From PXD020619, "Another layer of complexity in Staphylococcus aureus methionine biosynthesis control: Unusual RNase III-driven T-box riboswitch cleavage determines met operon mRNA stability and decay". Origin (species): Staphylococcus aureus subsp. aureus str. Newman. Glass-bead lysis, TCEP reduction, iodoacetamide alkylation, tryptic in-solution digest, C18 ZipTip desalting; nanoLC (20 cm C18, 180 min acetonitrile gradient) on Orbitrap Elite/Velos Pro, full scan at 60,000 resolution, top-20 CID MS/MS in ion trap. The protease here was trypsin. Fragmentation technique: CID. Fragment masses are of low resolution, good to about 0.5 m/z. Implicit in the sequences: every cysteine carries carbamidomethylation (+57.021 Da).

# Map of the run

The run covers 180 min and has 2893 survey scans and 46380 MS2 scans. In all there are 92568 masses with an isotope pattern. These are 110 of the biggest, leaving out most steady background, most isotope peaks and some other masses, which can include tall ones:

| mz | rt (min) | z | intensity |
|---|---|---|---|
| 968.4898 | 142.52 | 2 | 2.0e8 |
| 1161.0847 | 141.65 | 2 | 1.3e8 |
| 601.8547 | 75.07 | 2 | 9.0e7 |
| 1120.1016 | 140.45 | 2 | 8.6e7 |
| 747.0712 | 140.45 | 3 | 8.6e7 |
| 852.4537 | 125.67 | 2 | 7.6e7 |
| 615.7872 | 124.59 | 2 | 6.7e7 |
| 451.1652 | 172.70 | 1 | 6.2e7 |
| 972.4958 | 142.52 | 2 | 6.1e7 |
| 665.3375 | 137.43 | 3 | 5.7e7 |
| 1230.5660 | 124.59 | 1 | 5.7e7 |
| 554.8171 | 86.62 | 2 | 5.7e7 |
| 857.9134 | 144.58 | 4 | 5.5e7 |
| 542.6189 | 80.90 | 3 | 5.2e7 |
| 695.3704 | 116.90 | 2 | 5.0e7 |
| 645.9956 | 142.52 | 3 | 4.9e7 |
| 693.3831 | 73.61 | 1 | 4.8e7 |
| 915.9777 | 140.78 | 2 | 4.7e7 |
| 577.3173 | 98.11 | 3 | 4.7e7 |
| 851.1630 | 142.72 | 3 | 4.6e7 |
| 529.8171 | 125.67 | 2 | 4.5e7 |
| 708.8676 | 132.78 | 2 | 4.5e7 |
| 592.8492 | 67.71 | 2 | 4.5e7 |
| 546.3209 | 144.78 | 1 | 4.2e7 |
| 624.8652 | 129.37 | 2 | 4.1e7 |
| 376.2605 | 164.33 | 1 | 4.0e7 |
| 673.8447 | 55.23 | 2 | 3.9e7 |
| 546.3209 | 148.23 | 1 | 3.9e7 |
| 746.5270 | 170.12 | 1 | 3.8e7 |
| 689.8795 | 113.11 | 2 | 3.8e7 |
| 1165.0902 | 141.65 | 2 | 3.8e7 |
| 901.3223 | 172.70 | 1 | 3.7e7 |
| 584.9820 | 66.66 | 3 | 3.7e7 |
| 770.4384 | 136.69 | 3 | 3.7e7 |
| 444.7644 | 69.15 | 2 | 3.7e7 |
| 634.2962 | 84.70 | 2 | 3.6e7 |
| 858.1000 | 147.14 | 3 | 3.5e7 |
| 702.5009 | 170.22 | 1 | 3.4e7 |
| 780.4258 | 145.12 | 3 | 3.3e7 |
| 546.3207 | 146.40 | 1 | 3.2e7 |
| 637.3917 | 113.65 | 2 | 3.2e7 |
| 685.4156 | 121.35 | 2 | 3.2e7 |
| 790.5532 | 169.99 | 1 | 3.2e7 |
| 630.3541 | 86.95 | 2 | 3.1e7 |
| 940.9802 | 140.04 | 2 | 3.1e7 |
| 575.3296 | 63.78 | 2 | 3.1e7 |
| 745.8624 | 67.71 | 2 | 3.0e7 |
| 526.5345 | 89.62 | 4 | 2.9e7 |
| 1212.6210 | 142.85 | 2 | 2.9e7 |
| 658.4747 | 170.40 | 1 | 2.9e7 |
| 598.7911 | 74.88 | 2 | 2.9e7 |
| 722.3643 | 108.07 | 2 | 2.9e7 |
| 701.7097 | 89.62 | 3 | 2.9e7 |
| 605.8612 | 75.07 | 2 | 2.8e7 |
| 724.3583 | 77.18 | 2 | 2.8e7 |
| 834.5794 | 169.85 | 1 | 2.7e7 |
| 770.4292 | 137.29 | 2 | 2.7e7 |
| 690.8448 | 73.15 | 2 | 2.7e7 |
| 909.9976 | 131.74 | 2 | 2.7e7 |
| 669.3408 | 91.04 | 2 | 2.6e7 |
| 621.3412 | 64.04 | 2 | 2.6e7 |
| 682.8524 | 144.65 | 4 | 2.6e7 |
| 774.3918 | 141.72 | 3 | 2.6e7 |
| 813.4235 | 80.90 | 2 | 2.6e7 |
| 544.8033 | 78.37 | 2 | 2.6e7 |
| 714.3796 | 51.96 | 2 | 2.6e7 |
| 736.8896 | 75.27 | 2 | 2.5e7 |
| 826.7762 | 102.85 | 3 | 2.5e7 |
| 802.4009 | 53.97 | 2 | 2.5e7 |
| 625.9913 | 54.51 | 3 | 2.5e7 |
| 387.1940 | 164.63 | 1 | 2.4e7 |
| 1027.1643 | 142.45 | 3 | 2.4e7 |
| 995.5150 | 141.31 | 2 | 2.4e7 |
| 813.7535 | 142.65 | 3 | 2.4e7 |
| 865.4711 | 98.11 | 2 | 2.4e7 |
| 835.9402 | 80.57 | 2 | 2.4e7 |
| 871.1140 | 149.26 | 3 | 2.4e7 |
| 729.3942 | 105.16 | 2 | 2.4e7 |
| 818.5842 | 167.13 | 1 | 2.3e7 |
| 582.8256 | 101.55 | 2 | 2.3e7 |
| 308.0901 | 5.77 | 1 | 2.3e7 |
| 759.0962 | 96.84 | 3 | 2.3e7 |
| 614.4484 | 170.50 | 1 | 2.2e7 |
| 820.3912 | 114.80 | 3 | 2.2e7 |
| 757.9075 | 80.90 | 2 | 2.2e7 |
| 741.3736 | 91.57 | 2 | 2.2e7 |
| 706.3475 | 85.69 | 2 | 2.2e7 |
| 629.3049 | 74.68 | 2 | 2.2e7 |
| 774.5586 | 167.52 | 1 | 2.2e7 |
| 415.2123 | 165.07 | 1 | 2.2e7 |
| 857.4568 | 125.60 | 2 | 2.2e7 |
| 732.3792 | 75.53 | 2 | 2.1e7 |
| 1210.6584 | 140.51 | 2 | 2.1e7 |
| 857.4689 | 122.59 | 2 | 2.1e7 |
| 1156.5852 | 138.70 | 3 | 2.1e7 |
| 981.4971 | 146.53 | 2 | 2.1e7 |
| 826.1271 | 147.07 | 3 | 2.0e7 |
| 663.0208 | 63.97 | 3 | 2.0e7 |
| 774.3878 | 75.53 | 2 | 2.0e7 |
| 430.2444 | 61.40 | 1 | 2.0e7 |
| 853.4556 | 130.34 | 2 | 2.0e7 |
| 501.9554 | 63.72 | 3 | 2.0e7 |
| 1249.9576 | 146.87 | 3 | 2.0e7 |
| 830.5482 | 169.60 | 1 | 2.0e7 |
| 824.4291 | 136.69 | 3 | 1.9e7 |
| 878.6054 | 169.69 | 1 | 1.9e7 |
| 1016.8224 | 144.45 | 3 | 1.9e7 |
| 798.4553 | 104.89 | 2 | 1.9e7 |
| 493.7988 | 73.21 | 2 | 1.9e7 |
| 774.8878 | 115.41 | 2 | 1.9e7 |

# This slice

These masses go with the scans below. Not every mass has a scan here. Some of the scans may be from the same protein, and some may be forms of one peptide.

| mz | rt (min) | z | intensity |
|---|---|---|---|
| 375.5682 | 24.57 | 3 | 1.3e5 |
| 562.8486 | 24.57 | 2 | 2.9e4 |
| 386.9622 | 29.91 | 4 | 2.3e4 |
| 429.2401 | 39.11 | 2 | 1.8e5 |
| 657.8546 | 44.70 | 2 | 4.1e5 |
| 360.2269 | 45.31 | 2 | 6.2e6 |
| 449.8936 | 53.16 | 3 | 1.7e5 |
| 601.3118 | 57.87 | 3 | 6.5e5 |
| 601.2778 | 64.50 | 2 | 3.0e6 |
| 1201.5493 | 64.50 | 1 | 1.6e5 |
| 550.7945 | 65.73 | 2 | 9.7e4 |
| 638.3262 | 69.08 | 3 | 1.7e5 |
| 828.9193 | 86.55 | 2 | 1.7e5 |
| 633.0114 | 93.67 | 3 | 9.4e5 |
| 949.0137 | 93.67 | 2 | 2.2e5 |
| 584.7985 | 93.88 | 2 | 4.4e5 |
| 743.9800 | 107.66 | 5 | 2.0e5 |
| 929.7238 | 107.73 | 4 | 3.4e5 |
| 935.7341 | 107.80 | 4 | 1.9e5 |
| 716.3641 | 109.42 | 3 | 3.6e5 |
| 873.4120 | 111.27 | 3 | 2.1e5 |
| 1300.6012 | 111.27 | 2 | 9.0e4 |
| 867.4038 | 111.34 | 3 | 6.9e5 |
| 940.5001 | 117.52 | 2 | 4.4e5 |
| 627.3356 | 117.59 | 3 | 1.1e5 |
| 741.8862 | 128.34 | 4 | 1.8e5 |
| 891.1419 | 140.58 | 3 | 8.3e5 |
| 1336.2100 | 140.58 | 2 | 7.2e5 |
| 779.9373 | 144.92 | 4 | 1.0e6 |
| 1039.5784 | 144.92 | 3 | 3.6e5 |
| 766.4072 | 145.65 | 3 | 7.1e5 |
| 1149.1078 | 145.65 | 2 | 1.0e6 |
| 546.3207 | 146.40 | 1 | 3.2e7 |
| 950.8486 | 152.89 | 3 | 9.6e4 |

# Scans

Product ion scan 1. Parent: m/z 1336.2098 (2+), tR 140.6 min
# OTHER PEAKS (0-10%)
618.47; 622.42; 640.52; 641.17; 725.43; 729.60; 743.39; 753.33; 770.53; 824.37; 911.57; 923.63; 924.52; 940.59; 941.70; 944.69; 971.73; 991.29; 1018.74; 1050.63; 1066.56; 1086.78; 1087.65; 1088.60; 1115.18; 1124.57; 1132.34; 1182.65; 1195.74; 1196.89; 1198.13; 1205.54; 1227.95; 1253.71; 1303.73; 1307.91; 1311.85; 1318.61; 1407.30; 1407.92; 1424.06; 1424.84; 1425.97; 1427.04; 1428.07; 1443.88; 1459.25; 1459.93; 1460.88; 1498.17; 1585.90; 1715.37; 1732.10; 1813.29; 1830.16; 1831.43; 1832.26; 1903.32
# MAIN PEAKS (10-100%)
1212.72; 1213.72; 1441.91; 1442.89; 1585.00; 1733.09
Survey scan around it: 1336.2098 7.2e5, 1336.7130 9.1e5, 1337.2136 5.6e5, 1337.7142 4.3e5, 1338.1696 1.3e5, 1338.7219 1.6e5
ID: LEDNANIAVFSATIPQQLQPFLNK
How sure: 90%
Source protein: DEAD-box ATP-dependent RNA helicase CshB (cshB, A0A0H3KGR0)
Assigned peaks: 618.47 is y5, 640.52 is b6-NH3, 729.60 is y6-NH3, 753.33 is b7-NH3, 770.53 is b7, 824.37 is b8-NH3, 923.63 is b9-NH3, 924.52 is b9-NH3 isotope, 940.59 is b9, 941.70 is b9 isotope, 1087.65 is b10, 1088.60 is b10 isotope, 1195.74 is y10-NH3, 1196.89 is y10-NH3 isotope, 1212.72 is y10, 1213.72 is y10 isotope, 1307.91 is y11-H2O, 1427.04 is y12, 1428.07 is y12 isotope, 1441.91 is b14-H2O, 1442.89 is b14-NH3, 1443.88 is b14-NH3 isotope, 1459.93 is b14, 1460.88 is b14 isotope, 1585.00 is y14, 1585.90 is y14 isotope, 1732.10 is y15

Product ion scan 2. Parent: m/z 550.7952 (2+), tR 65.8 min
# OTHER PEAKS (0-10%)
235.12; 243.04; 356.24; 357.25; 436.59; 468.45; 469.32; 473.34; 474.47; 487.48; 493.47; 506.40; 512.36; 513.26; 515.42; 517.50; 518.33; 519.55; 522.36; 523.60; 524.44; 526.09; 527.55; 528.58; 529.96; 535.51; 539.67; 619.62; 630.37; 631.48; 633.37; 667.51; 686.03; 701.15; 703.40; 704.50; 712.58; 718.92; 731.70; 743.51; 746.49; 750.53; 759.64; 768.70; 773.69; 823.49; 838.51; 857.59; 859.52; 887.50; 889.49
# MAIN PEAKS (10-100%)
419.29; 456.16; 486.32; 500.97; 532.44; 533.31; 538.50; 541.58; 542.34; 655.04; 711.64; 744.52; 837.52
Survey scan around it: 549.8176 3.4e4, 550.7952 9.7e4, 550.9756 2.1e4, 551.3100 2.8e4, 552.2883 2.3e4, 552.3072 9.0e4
ID: no peptide assigned

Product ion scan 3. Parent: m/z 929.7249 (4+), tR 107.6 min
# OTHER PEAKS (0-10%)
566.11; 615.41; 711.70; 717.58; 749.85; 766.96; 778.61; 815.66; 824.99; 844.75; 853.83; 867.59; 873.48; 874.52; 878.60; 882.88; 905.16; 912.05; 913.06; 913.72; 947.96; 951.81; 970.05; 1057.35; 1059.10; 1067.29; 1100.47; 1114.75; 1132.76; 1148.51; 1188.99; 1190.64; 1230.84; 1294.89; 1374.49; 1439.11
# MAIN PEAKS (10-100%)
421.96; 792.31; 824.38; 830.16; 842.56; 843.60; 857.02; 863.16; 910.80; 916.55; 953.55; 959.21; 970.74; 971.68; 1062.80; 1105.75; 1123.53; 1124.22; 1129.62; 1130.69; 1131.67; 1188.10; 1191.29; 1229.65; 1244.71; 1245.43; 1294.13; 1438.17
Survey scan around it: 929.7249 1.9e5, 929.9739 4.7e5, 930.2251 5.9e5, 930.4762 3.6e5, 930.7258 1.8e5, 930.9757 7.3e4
ID: DKHPDADKLSVLNVNVGNDTLQIVCGAPNVEAGQK
How sure: 90%
Source protein: Uncharacterized protein (NWMN_1635, A0A0H3KDC8)
Assigned peaks: 421.96 is y8 2+, 566.11 is y11 2+, 615.41 is y12 2+, 717.58 is b13 2+, 749.85 is b21 3+, 766.96 is b14 2+, 792.31 is b22 3+, 830.16 is b23 3+, 842.56 is y8, 843.60 is y8 isotope, 863.16 is b24 3+, 913.72 is y9, 916.55 is b25 3+, 953.55 is y10-NH3, 959.21 is b18 2+ or b27 3+, 970.74 is y10, 971.68 is y10 isotope, 1067.29 is b20 2+, 1114.75 is b21-H2O 2+, 1130.69 is y11, 1131.67 is y11 isotope, 1188.10 is b22 2+, 1229.65 is y12, 1230.84 is y12 isotope, 1294.13 is b24 2+, 1438.17 is b27 2+

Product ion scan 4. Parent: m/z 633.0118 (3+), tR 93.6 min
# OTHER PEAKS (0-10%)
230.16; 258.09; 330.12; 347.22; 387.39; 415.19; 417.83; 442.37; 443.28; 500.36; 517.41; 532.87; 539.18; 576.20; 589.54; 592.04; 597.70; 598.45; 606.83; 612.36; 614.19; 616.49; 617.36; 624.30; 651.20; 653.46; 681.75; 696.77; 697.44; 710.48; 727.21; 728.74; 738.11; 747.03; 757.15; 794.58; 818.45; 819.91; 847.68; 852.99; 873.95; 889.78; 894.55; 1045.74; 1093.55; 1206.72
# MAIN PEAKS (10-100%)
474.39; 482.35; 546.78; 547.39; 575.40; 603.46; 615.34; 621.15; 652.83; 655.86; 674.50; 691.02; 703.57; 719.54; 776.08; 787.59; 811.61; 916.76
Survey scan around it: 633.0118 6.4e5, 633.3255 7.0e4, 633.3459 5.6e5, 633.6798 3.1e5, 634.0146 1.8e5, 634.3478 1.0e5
ID: QFALGPTHEELVTSIVR
How sure: 99%
Source protein: Proline--tRNA ligase (proS, A6QGG3)
Assigned peaks: 347.22 is b3, 387.39 is y3, 417.83 is b8-H2O 2+, 442.37 is b4-H2O, 443.28 is b4-NH3, 474.39 is y4, 482.35 is b9-H2O 2+, 500.36 is b5-NH3, 517.41 is b5, 546.78 is b10-H2O 2+, 575.40 is y5, 576.20 is y5 isotope, 592.04 is y10 2+, 603.46 is b11-H2O 2+, 612.36 is b11 2+, 652.83 is b12-H2O 2+, 674.50 is y6, 691.02 is y12 2+, 697.44 is b7-H2O, 703.57 is b13-H2O 2+, 710.48 is y13-H2O 2+, 719.54 is y13 2+, 747.03 is b14-H2O 2+, 776.08 is y14 2+, 787.59 is y7, 811.61 is y15 2+, 852.99 is b16-H2O 2+, 916.76 is y8, 1045.74 is y9, 1093.55 is b10-NH3

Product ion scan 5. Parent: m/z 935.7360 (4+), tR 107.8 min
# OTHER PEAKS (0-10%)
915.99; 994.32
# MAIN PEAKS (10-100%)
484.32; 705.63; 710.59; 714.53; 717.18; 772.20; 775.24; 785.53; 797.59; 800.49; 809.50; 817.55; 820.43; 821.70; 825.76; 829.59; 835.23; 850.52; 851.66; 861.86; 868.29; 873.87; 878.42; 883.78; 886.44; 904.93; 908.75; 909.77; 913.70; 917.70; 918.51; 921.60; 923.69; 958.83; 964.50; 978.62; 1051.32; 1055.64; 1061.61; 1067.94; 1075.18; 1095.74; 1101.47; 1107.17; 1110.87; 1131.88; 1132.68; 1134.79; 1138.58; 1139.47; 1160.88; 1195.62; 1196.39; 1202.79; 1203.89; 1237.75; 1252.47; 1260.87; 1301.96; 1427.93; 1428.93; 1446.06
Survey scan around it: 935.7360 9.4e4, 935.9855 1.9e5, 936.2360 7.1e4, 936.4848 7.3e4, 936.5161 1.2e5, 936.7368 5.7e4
ID: DK[+8.0142]HPDADK[+8.0142]LSVLNVNVGNDTLQIVCGAPNVEAGQK[+8.0142]
How sure: 90%
Source protein: Uncharacterized protein (NWMN_1635, A0A0H3KDC8)
Assigned peaks: 775.24 is b14 2+, 797.59 is b22 3+, 835.23 is b23 3+, 850.52 is y8, 851.66 is y8 isotope, 868.29 is b24 3+, 921.60 is y9, 923.69 is b8, 964.50 is b27 3+, 978.62 is y10, 1075.18 is b20 2+, 1131.88 is b21 2+, 1138.58 is y11, 1139.47 is y11 isotope, 1195.62 is b22 2+, 1237.75 is y12, 1252.47 is b23 2+, 1301.96 is b24 2+, 1446.06 is b27 2+

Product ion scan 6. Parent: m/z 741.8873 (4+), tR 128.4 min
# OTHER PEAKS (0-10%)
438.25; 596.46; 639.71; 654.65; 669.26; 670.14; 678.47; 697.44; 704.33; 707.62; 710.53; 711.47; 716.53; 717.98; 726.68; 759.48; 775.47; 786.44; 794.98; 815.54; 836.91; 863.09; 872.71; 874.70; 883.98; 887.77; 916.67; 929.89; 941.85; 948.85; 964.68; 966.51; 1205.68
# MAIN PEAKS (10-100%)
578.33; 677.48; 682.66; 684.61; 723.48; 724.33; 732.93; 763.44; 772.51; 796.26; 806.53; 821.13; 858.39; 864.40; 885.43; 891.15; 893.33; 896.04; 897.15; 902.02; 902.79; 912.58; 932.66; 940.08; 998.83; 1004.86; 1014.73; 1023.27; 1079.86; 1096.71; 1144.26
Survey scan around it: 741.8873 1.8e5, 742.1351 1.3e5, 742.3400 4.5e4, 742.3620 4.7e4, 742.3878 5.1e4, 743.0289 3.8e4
ID: FILEGEKLSDGSGVAHFAEGIEVGQVFK as its M+1 isotope
How sure: 99%
Source protein: Proline--tRNA ligase (proS, A6QGG3)
Assigned peaks: 578.33 is y5, 677.48 is y6, 678.47 is y6 isotope, 682.66 is b20 3+, 716.53 is y21 3+, 806.53 is y7, 821.13 is b16 2+, 864.40 is y25 3+, 902.02 is y26 3+, 912.58 is b8-H2O, 916.67 is y18 2+, 929.89 is b18 2+, 1023.27 is b20 2+, 1079.86 is b21 2+, 1144.26 is b22 2+

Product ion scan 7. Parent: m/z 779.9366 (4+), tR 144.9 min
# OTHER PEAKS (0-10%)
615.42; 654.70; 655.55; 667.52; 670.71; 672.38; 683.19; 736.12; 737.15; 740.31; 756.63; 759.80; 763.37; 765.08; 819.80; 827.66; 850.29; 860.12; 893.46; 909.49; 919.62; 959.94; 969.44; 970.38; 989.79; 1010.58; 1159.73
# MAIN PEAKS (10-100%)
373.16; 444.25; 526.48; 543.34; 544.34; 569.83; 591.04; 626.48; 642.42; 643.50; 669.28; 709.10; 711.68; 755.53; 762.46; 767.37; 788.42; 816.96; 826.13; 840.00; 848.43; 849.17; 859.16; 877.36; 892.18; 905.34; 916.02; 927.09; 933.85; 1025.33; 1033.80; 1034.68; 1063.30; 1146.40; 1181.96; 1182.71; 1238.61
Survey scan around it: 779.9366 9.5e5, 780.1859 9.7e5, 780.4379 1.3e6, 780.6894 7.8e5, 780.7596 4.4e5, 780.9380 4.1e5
ID: SHAFLLPLMQLIDSEIKEPQAIVVAPTR
How sure: 99%
Source protein: DEAD-box ATP-dependent RNA helicase CshB (cshB, A0A0H3KGR0)
Assigned peaks: 373.16 is y3, 444.25 is y4, 526.48 is y10 2+, 543.34 is y5, 544.34 is y5 isotope, 569.83 is b10 2+, 591.04 is y11 2+, 626.48 is b11 2+, 642.42 is y6, 643.50 is y6 isotope, 669.28 is b6, 711.68 is y13 2+, 740.31 is b13 2+, 755.53 is y7, 756.63 is y7 isotope, 788.42 is b21 3+, 816.96 is y22 3+, 826.13 is b22 3+, 848.43 is b15 2+, 859.16 is b23 3+, 877.36 is y16 2+, 892.18 is y24 3+ or b24 3+, 905.34 is b16 2+, 933.85 is y17 2+, 1010.58 is b9, 1033.80 is b18 2+, 1146.40 is b20 2+, 1181.96 is b21 2+, 1238.61 is b22 2+

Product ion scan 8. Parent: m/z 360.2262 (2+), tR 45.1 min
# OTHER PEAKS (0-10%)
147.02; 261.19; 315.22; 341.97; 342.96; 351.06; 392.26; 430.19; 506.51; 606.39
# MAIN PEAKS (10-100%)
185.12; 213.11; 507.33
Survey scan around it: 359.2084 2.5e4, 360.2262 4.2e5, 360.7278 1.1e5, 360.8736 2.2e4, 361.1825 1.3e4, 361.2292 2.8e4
ID: VLVGGFK
How sure: 60%
Lower-ranked matches: anything else (prob. 40%)
Source protein: 23S rRNA methyltransferase A (D0Y80_o00005, A0A499S9Y6), if the peptide is right
Assigned peaks: 147.02 is y1, 185.12 is a2, 213.11 is b2, 507.33 is y5

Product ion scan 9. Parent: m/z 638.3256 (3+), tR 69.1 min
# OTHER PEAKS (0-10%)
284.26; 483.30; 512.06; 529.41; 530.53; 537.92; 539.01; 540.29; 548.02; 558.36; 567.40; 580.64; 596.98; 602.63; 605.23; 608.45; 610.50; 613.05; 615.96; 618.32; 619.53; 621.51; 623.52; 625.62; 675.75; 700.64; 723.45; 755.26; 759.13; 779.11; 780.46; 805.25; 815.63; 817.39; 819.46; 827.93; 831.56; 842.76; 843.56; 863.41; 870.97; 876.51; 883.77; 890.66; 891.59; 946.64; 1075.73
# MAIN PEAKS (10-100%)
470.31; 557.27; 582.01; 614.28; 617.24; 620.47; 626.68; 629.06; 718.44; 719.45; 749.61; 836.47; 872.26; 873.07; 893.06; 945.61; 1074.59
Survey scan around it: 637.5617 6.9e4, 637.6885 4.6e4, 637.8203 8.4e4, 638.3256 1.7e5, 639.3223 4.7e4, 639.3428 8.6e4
ID: KIDTFVDENKDFNVTK
How sure: 98%
Source protein: Acriflavin resistance protein (NWMN_2162, A0A0H3K9Y3)
Assigned peaks: 483.30 is y8 2+, 539.01 is y9-H2O 2+, 548.02 is y9 2+, 608.45 is y5, 723.45 is y6, 779.11 is y13 2+, 819.46 is b7, 836.47 is y14 2+, 893.06 is y15 2+

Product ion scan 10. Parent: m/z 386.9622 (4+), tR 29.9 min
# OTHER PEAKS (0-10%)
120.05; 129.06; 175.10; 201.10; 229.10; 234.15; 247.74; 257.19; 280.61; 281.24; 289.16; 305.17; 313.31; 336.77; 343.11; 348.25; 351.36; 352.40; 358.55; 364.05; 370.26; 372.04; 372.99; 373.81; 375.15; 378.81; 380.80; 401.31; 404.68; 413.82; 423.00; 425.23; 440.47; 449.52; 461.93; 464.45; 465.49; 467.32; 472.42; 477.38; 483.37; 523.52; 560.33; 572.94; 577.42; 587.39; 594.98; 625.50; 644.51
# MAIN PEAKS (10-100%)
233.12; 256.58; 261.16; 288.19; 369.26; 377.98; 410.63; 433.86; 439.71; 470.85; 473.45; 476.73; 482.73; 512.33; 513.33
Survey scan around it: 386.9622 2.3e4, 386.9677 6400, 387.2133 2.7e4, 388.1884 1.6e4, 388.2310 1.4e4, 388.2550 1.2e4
ID: VEKNETEKDALIR
How sure: 99%
Source protein: 8-oxo-dGTP diphosphatase (NWMN_2387, A0A0H3KAH9)
Assigned peaks: 175.10 is y1, 229.10 is b2, 288.19 is y2, 401.31 is y3, 439.71 is y11 3+, 470.85 is b8-H2O 2+, 472.42 is y4, 473.45 is y8 2+, 482.73 is y12 3+, 572.94 is b10 2+, 587.39 is y5

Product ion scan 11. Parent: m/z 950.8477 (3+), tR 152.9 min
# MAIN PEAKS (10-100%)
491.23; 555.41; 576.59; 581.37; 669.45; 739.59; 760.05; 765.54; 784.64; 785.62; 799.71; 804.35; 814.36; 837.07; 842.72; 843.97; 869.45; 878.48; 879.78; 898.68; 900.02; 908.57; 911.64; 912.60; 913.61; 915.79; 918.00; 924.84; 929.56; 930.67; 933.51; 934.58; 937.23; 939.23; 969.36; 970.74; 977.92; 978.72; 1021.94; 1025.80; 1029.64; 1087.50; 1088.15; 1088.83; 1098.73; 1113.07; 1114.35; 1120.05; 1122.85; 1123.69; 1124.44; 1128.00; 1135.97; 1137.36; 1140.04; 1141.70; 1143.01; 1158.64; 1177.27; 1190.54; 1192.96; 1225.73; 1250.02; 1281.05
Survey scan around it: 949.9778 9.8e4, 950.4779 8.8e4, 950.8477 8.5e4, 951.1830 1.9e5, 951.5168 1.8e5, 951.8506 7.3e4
ID: [+26.0157]-LNVDIDSLPLQDLYSIIQDNPGLLR
How sure: 40%
Lower-ranked matches: anything else (prob. 60%)
Source protein: Global transcriptional regulator Spx (spx, P60378), if the peptide is right
Assigned peaks: 555.41 is y5, 581.37 is b5, 669.45 is y6, 784.64 is y7, 912.60 is y8, 929.56 is y16 2+, 1088.83 is b10-H2O, 1135.97 is y20 2+, 1225.73 is y11, 1250.02 is y22 2+

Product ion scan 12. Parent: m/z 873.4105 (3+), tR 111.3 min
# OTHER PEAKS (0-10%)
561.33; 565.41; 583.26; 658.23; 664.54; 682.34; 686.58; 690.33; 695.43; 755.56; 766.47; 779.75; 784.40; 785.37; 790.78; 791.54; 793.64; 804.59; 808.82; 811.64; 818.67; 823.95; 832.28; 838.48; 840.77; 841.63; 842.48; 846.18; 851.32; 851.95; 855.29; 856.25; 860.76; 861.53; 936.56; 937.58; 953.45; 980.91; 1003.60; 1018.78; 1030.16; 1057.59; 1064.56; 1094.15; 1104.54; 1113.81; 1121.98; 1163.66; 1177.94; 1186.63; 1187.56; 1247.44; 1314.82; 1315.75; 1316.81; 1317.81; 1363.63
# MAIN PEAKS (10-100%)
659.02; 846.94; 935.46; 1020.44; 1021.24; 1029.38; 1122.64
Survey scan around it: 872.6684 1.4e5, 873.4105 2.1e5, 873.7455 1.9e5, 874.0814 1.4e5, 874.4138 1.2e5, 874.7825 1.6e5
ID: DMQGEPNYSSQIAYEIDK[+8.0142]EVQR[+10.0083]
How sure: 90%
Source protein: ATP-dependent zinc metalloprotease FtsH (ftsH, A0A0H3KEJ6)
Assigned peaks: 561.33 is b5, 658.23 is b6, 791.54 is y20 3+, 842.48 is y14 2+, 935.46 is b8, 936.56 is b8 isotope, 1020.44 is y17-H2O 2+, 1029.38 is y17 2+, 1094.15 is y18 2+, 1122.64 is y19 2+, 1186.63 is y20 2+

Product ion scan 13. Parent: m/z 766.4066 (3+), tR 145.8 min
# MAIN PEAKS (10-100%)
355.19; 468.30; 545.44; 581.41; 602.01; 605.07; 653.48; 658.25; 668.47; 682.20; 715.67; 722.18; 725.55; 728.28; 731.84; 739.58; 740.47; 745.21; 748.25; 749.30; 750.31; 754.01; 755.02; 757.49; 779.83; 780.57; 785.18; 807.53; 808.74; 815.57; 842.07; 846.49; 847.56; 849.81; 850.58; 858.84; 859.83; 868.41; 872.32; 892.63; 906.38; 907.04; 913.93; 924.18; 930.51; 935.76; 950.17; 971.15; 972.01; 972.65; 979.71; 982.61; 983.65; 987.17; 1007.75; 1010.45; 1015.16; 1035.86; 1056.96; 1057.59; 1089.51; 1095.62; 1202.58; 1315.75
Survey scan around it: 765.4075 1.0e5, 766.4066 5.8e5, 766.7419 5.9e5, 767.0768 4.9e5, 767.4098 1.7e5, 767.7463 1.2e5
ID: TPGFSGADLENLLNEASLIAVR[+10.0083]
How sure: 90%
Source protein: ATP-dependent zinc metalloprotease FtsH (ftsH, A0A0H3KEJ6)
Assigned peaks: 355.19 is y3, 468.30 is y4, 545.44 is b11 2+, 581.41 is y5, 602.01 is b12 2+, 605.07 is y11 2+, 658.25 is b13 2+, 668.47 is y6, 715.67 is b14 2+, 739.58 is y7, 779.83 is b15 2+, 815.57 is b16 2+, 846.49 is b9, 847.56 is b9 isotope, 858.84 is b17 2+, 868.41 is y8, 972.01 is b19 2+, 982.61 is y9, 983.65 is y9 isotope, 1007.75 is b20 2+, 1056.96 is b21 2+, 1089.51 is b11, 1095.62 is y10, 1202.58 is b12, 1315.75 is b13

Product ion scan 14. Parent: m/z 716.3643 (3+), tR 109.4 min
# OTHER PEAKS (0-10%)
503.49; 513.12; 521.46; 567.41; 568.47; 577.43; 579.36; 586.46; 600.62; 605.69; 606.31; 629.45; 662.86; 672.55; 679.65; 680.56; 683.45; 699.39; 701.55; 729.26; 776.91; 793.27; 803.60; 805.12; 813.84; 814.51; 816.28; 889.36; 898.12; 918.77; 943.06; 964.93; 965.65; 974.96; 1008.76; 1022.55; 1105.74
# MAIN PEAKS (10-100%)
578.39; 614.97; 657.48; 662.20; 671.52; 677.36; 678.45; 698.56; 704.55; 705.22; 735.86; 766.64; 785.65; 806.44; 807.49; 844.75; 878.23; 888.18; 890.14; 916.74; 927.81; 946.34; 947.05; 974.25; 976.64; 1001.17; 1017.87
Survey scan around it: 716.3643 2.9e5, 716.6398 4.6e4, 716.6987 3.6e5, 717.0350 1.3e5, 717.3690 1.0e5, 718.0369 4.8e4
ID: LSDGSGVAHFAEGIEVGQVFK
How sure: 99%
Source protein: Proline--tRNA ligase (proS, A6QGG3)
Assigned peaks: 521.46 is y4, 578.39 is y5, 579.36 is y5 isotope, 614.97 is b13 2+, 662.20 is y12 2+ or b14-H2O 2+, 671.52 is b14 2+, 677.36 is y6, 678.45 is y6 isotope, 735.86 is b15 2+, 766.64 is y14 2+, 785.65 is b16 2+, 806.44 is y7, 807.49 is y7 isotope, 844.75 is y16 2+, 878.23 is b18 2+, 888.18 is y17 2+, 916.74 is y18 2+, 927.81 is b19 2+, 974.25 is y19 2+, 976.64 is y9, 1001.17 is b20 2+, 1017.87 is y20 2+, 1105.74 is y10

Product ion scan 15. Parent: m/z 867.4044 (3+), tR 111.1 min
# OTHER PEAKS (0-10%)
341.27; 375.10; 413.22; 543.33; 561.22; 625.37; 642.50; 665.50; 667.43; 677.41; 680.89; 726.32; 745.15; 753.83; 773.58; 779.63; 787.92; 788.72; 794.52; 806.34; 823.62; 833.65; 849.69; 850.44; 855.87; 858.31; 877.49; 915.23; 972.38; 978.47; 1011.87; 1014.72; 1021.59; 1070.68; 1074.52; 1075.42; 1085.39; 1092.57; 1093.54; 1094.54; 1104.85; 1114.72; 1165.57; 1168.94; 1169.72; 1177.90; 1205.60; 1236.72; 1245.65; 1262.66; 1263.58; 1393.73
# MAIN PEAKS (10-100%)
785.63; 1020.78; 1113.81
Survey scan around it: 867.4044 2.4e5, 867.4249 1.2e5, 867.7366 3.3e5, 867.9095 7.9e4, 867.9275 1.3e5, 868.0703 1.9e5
Compared with scan 12, the neutral mass is about 18.02 Da lighter. The peaks in common include scan 12's b5. Shifted by that mass, divided by the ion's charge: scan 12's y14 2+ to 833.65, y17 2+ to 1020.78, y18 2+ to 1085.39, y19 2+ to 1113.81, y20 2+ to 1177.90.
ID: DMQGEPNYSSQIAYEIDKEVQR
How sure: 90%
Source protein: ATP-dependent zinc metalloprotease FtsH (ftsH, A0A0H3KEJ6)
Assigned peaks: 561.22 is b5, 779.63 is y20-H2O 3+, 785.63 is y20 3+, 833.65 is y14 2+, 1020.78 is y17 2+, 1085.39 is y18 2+, 1092.57 is b10-NH3, 1093.54 is b10-NH3 isotope, 1113.81 is y19 2+, 1177.90 is y20 2+

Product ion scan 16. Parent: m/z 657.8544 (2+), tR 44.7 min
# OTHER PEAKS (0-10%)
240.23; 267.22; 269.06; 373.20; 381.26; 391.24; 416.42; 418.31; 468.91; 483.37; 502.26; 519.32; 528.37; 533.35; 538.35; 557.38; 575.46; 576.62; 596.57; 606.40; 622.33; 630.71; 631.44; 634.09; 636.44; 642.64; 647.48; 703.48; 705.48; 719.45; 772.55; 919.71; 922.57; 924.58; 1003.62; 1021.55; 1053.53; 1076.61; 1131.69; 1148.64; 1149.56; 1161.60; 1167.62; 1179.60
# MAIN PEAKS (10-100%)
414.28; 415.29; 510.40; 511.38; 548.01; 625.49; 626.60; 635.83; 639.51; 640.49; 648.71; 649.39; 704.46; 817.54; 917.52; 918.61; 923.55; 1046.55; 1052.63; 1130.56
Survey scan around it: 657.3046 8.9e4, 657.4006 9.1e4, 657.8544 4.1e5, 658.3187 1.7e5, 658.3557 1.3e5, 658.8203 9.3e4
ID: no peptide assigned

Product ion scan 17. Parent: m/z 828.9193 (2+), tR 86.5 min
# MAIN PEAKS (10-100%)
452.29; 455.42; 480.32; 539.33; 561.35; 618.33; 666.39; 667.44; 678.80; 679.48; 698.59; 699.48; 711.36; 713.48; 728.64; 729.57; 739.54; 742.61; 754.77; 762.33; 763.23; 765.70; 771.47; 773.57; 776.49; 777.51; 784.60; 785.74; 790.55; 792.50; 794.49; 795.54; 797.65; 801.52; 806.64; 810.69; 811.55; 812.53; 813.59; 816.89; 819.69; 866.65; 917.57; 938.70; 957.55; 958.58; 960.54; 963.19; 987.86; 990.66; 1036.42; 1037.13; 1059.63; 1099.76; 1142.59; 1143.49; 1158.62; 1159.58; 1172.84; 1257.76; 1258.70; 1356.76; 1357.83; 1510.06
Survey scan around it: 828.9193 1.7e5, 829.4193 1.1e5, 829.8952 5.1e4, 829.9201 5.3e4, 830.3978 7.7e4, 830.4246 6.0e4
ID: SIVVDGQYQSVDAFK as its M+1 isotope
How sure: 99%
Source protein: Acriflavin resistance protein (NWMN_2162, A0A0H3K9Y3)
Assigned peaks: 480.32 is y4, 561.35 is y5-H2O, 666.39 is y6, 667.44 is y6 isotope, 728.64 is y13 2+, 794.49 is y7, 819.69 is prec-H2O 2+, 957.55 is y8, 958.58 is y8 isotope, 990.66 is b9, 1059.63 is b10-H2O, 1142.59 is y10, 1143.49 is y10 isotope, 1158.62 is b11-H2O, 1159.58 is b11-H2O isotope, 1257.76 is y11, 1258.70 is y11 isotope, 1356.76 is y12, 1357.83 is y12 isotope

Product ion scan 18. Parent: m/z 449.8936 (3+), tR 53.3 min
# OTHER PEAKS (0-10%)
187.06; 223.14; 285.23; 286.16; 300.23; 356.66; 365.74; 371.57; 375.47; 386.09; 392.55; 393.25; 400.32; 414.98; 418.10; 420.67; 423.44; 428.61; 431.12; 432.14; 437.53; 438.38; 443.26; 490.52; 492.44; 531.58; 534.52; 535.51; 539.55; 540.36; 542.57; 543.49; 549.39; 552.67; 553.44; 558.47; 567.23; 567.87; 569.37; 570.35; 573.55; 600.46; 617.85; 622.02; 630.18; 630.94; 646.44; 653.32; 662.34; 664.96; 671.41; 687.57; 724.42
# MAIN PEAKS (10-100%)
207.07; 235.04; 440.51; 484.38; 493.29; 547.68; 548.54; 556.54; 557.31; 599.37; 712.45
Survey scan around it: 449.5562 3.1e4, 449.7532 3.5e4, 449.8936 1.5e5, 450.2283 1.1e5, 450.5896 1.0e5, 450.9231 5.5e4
ID: SFQEAVDSYR[+10.0083]K[+8.0142]
How sure: 99%
Source protein: Putative phosphoesterase NWMN_0885 (NWMN_0885, A6QFM5) (or a close relative)
Assigned peaks: 207.07 is a2, 235.04 is b2, 484.38 is y3, 492.44 is b4, 493.29 is y8 2+, 548.54 is y9-H2O 2+, 557.31 is y9 2+, 662.34 is b6

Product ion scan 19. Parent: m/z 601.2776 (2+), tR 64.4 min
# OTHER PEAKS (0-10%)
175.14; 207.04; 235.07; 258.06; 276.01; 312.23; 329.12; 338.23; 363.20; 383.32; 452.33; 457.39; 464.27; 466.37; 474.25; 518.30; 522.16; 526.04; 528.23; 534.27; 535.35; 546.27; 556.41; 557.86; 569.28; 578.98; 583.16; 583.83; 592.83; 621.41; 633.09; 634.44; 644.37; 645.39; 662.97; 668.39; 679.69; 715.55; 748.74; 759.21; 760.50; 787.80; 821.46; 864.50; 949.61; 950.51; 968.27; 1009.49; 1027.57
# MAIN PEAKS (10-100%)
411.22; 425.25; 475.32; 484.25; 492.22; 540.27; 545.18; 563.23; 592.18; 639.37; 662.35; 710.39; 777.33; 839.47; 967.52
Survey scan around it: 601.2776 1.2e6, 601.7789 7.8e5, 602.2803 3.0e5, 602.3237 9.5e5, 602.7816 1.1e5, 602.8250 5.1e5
Relative to scan 18, this peptide measures about 146.12 Da lighter. Shared peaks include that scan's b2, b4 and b6. Shifted by that mass, divided by the ion's charge: scan 18's y3 to 338.23 (y2 here), y9 2+ to 484.25 (y8 2+ here).
ID: SFQEAVDSYR
How sure: 99%
Source protein: Putative phosphoesterase NWMN_0885 (NWMN_0885, A6QFM5) (or a close relative)
Assigned peaks: 175.14 is y1, 207.04 is a2, 235.07 is b2, 338.23 is y2, 363.20 is b3, 411.22 is y7-H2O 2+, 425.25 is y3, 464.27 is a4, 474.25 is b4-H2O, 475.32 is y8-H2O 2+ or b4-NH3, 484.25 is y8 2+, 492.22 is b4, 535.35 is a5, 540.27 is y4, 545.18 is b5-H2O, 557.86 is y9 2+, 563.23 is b5, 592.18 is prec-H2O 2+, 621.41 is y5-H2O, 634.44 is a6, 639.37 is y5, 644.37 is b6-H2O, 662.35 is b6, 710.39 is y6, 777.33 is b7, 821.46 is y7-H2O, 839.47 is y7, 864.50 is b8, 950.51 is y8-NH3, 967.52 is y8, 1009.49 is b9-H2O, 1027.57 is b9

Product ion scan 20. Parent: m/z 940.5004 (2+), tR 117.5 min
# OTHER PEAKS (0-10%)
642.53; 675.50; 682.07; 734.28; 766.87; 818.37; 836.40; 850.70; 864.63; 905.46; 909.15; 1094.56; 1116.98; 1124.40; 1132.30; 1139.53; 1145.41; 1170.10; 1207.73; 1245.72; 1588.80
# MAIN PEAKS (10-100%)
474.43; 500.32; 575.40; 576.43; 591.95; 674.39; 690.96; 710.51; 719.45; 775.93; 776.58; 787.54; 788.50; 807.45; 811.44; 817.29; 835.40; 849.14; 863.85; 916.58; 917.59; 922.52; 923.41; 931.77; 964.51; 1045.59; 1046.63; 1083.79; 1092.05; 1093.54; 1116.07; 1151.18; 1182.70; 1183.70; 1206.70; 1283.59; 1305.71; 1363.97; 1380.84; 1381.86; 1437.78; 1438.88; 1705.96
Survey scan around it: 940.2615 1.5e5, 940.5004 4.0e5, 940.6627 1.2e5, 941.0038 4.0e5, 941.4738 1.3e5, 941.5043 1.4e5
Against scan 4, this peptide measures about 17.03 Da lighter. Recurring here: scan 4's y7, y8, y9, y10 2+, y12 2+, y13 2+, y14 2+ and y15 2+. Shifted by that mass: scan 4's b5 to 500.32.
ID: [-17.0265]-QFALGPTHEELVTSIVR
How sure: 99%
Source protein: Proline--tRNA ligase (proS, A6QGG3)
Assigned peaks: 474.43 is y4, 500.32 is b5, 575.40 is y5, 576.43 is y5 isotope, 591.95 is y10 2+, 642.53 is y11 2+, 674.39 is y6, 675.50 is y6 isotope, 682.07 is y12-H2O 2+, 690.96 is y12 2+, 710.51 is y13-H2O 2+, 719.45 is y13 2+, 775.93 is y14 2+, 787.54 is y7, 788.50 is y7 isotope, 807.45 is a8, 811.44 is y15 2+, 835.40 is b8, 836.40 is b8 isotope, 916.58 is y8, 917.59 is y8 isotope, 931.77 is prec-H2O 2+, 964.51 is b9, 1045.59 is y9, 1046.63 is y9 isotope, 1093.54 is b10, 1094.56 is b10 isotope, 1182.70 is y10, 1183.70 is y10 isotope, 1206.70 is b11, 1207.73 is b11 isotope, 1283.59 is y11, 1305.71 is b12, 1380.84 is y12, 1381.86 is y12 isotope, 1437.78 is y13, 1438.88 is y13 isotope, 1588.80 is b15-H2O, 1705.96 is b16

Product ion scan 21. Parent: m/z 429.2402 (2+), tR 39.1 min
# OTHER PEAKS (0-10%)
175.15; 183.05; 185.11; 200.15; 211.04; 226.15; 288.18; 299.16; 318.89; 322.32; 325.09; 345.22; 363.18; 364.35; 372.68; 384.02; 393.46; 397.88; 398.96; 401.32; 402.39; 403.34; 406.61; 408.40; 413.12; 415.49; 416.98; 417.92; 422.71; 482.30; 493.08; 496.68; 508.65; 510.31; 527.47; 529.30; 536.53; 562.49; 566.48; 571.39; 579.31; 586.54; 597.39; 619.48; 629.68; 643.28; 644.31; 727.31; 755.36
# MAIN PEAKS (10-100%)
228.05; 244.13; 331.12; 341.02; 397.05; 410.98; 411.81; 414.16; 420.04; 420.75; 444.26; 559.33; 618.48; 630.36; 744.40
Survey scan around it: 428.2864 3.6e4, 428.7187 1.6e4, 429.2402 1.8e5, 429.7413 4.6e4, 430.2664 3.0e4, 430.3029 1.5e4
ID: LNADLSPK
How sure: 99%
Source protein: Uncharacterized protein (NWMN_1635, A0A0H3KDC8)
Assigned peaks: 200.15 is a2, 211.04 is b2-NH3, 226.15 is y2-H2O, 228.05 is b2, 244.13 is y2, 299.16 is b3, 331.12 is y3, 414.16 is b4, 420.04 is prec-H2O 2+, 444.26 is y4, 510.31 is b5-NH3, 559.33 is y5, 630.36 is y6, 727.31 is y7-NH3, 744.40 is y7

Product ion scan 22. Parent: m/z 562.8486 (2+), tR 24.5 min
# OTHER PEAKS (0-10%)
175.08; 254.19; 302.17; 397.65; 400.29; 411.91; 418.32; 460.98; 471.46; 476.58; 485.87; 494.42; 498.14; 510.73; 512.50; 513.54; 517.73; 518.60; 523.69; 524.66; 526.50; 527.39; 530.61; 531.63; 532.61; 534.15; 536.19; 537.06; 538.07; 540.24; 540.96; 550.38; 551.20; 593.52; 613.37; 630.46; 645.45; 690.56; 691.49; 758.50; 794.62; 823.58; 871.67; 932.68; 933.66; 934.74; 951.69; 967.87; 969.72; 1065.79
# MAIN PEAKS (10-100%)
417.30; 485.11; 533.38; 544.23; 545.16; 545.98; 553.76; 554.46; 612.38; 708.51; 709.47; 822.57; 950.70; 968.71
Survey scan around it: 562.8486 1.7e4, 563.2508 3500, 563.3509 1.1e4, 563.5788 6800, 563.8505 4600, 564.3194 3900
ID: RPIILDNKR
How sure: 99%
Source protein: Global transcriptional regulator Spx (spx, P60378)
Assigned peaks: 175.08 is y1, 254.19 is b2, 400.29 is y3-NH3, 417.30 is y3, 418.32 is y3 isotope, 485.11 is y8 2+, 553.76 is prec-H2O 2+, 593.52 is b5, 645.45 is y5, 690.56 is b6-H2O, 691.49 is b6-NH3, 708.51 is b6, 709.47 is b6 isotope, 758.50 is y6, 822.57 is b7, 823.58 is b7 isotope, 871.67 is y7, 932.68 is b8-H2O, 950.70 is b8, 968.71 is y8, 969.72 is y8 isotope

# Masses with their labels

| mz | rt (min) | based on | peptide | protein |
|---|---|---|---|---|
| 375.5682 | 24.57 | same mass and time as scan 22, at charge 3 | RPIILDNKR | spx |
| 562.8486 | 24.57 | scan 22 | RPIILDNKR | spx |
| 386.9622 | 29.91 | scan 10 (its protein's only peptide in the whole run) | VEKNETEKDALIR | 8-oxo-dGTP diphosphatase (A0A0H3KAH9) (rests on one peptide) |
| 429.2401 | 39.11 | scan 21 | LNADLSPK | Uncharacterized protein (A0A0H3KDC8) |
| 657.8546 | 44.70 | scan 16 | unknown | - |
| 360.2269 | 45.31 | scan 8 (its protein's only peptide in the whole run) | VLVGGFK (uncertain) | 23S rRNA methyltransferase A (A0A499S9Y6), if the peptide is right (rests on one peptide) |
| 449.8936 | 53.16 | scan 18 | SFQEAVDSYR[+10.0083]K[+8.0142] | NWMN_0885 (or a close relative) |
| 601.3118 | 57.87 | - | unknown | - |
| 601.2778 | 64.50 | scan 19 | SFQEAVDSYR | NWMN_0885 (or a close relative) |
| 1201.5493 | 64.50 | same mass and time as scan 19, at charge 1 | SFQEAVDSYR | NWMN_0885 (or a close relative) |
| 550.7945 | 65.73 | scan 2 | unknown | - |
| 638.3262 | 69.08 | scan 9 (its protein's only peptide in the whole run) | KIDTFVDENKDFNVTK | Acriflavin resistance protein (A0A0H3K9Y3) (rests on one peptide) |
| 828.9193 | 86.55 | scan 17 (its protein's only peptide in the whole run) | SIVVDGQYQSVDAFK as its M+1 isotope | Acriflavin resistance protein (A0A0H3K9Y3) (rests on one peptide) |
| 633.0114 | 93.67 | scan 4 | QFALGPTHEELVTSIVR | proS |
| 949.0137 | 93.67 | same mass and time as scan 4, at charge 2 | QFALGPTHEELVTSIVR | proS |
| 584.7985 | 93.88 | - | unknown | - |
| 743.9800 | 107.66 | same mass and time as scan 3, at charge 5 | DKHPDADKLSVLNVNVGNDTLQIVCGAPNVEAGQK | Uncharacterized protein (A0A0H3KDC8) |
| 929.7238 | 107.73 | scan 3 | DKHPDADKLSVLNVNVGNDTLQIVCGAPNVEAGQK | Uncharacterized protein (A0A0H3KDC8) |
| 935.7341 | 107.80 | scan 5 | DK[+8.0142]HPDADK[+8.0142]LSVLNVNVGNDTLQIVCGAPNVEAGQK[+8.0142] | Uncharacterized protein (A0A0H3KDC8) |
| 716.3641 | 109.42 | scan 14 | LSDGSGVAHFAEGIEVGQVFK | proS |
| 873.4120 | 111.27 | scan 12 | DMQGEPNYSSQIAYEIDK[+8.0142]EVQR[+10.0083] | ftsH |
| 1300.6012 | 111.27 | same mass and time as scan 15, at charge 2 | DMQGEPNYSSQIAYEIDKEVQR | ftsH |
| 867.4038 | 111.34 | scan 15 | DMQGEPNYSSQIAYEIDKEVQR | ftsH |
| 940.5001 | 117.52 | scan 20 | [-17.0265]-QFALGPTHEELVTSIVR | proS |
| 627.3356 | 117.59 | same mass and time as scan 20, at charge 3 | [-17.0265]-QFALGPTHEELVTSIVR | proS |
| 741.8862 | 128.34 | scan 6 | FILEGEKLSDGSGVAHFAEGIEVGQVFK as its M+1 isotope | proS |
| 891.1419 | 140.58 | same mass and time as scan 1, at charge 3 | LEDNANIAVFSATIPQQLQPFLNK | cshB |
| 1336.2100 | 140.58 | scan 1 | LEDNANIAVFSATIPQQLQPFLNK | cshB |
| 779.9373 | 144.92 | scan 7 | SHAFLLPLMQLIDSEIKEPQAIVVAPTR | cshB |
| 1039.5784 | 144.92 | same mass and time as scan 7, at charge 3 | SHAFLLPLMQLIDSEIKEPQAIVVAPTR | cshB |
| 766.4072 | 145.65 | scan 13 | TPGFSGADLENLLNEASLIAVR[+10.0083] | ftsH |
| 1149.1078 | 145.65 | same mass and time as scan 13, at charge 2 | TPGFSGADLENLLNEASLIAVR[+10.0083] | ftsH |
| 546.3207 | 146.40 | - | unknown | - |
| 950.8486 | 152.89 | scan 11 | [+26.0157]-LNVDIDSLPLQDLYSIIQDNPGLLR (only a guess) | spx, if the peptide is right |

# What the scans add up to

- Scans 1 and 7: 2 peptides of DEAD-box ATP-dependent RNA helicase CshB (cshB, A0A0H3KGR0). These scans cover residues 55-82 and 175-198 of its 448 residues.
- Scans 3, 5 and 21: 2 peptides of Uncharacterized protein (NWMN_1635, A0A0H3KDC8). These scans cover residues 85-92 and 102-136 of its 198 residues.
- Scans 4, 6, 14 and 20: 3 peptides of Proline--tRNA ligase (proS, A6QGG3). These scans cover residues 103-119 and 385-412 of its 567 residues.
- Scans 9 and 17: 2 peptides of Acriflavin resistance protein (NWMN_2162, A0A0H3K9Y3). These scans cover residues 227-241 and 342-357 of its 1055 residues.
- Scans 12, 13 and 15: 2 peptides of ATP-dependent zinc metalloprotease FtsH (ftsH, A0A0H3KEJ6). These scans cover residues 366-387 and 541-562 of its 697 residues.
- Scans 18 and 19: 2 peptides of Putative phosphoesterase NWMN_0885 (NWMN_0885, A6QFM5). These scans cover residues 12-22 of its 169 residues. Each could also come from a close relative.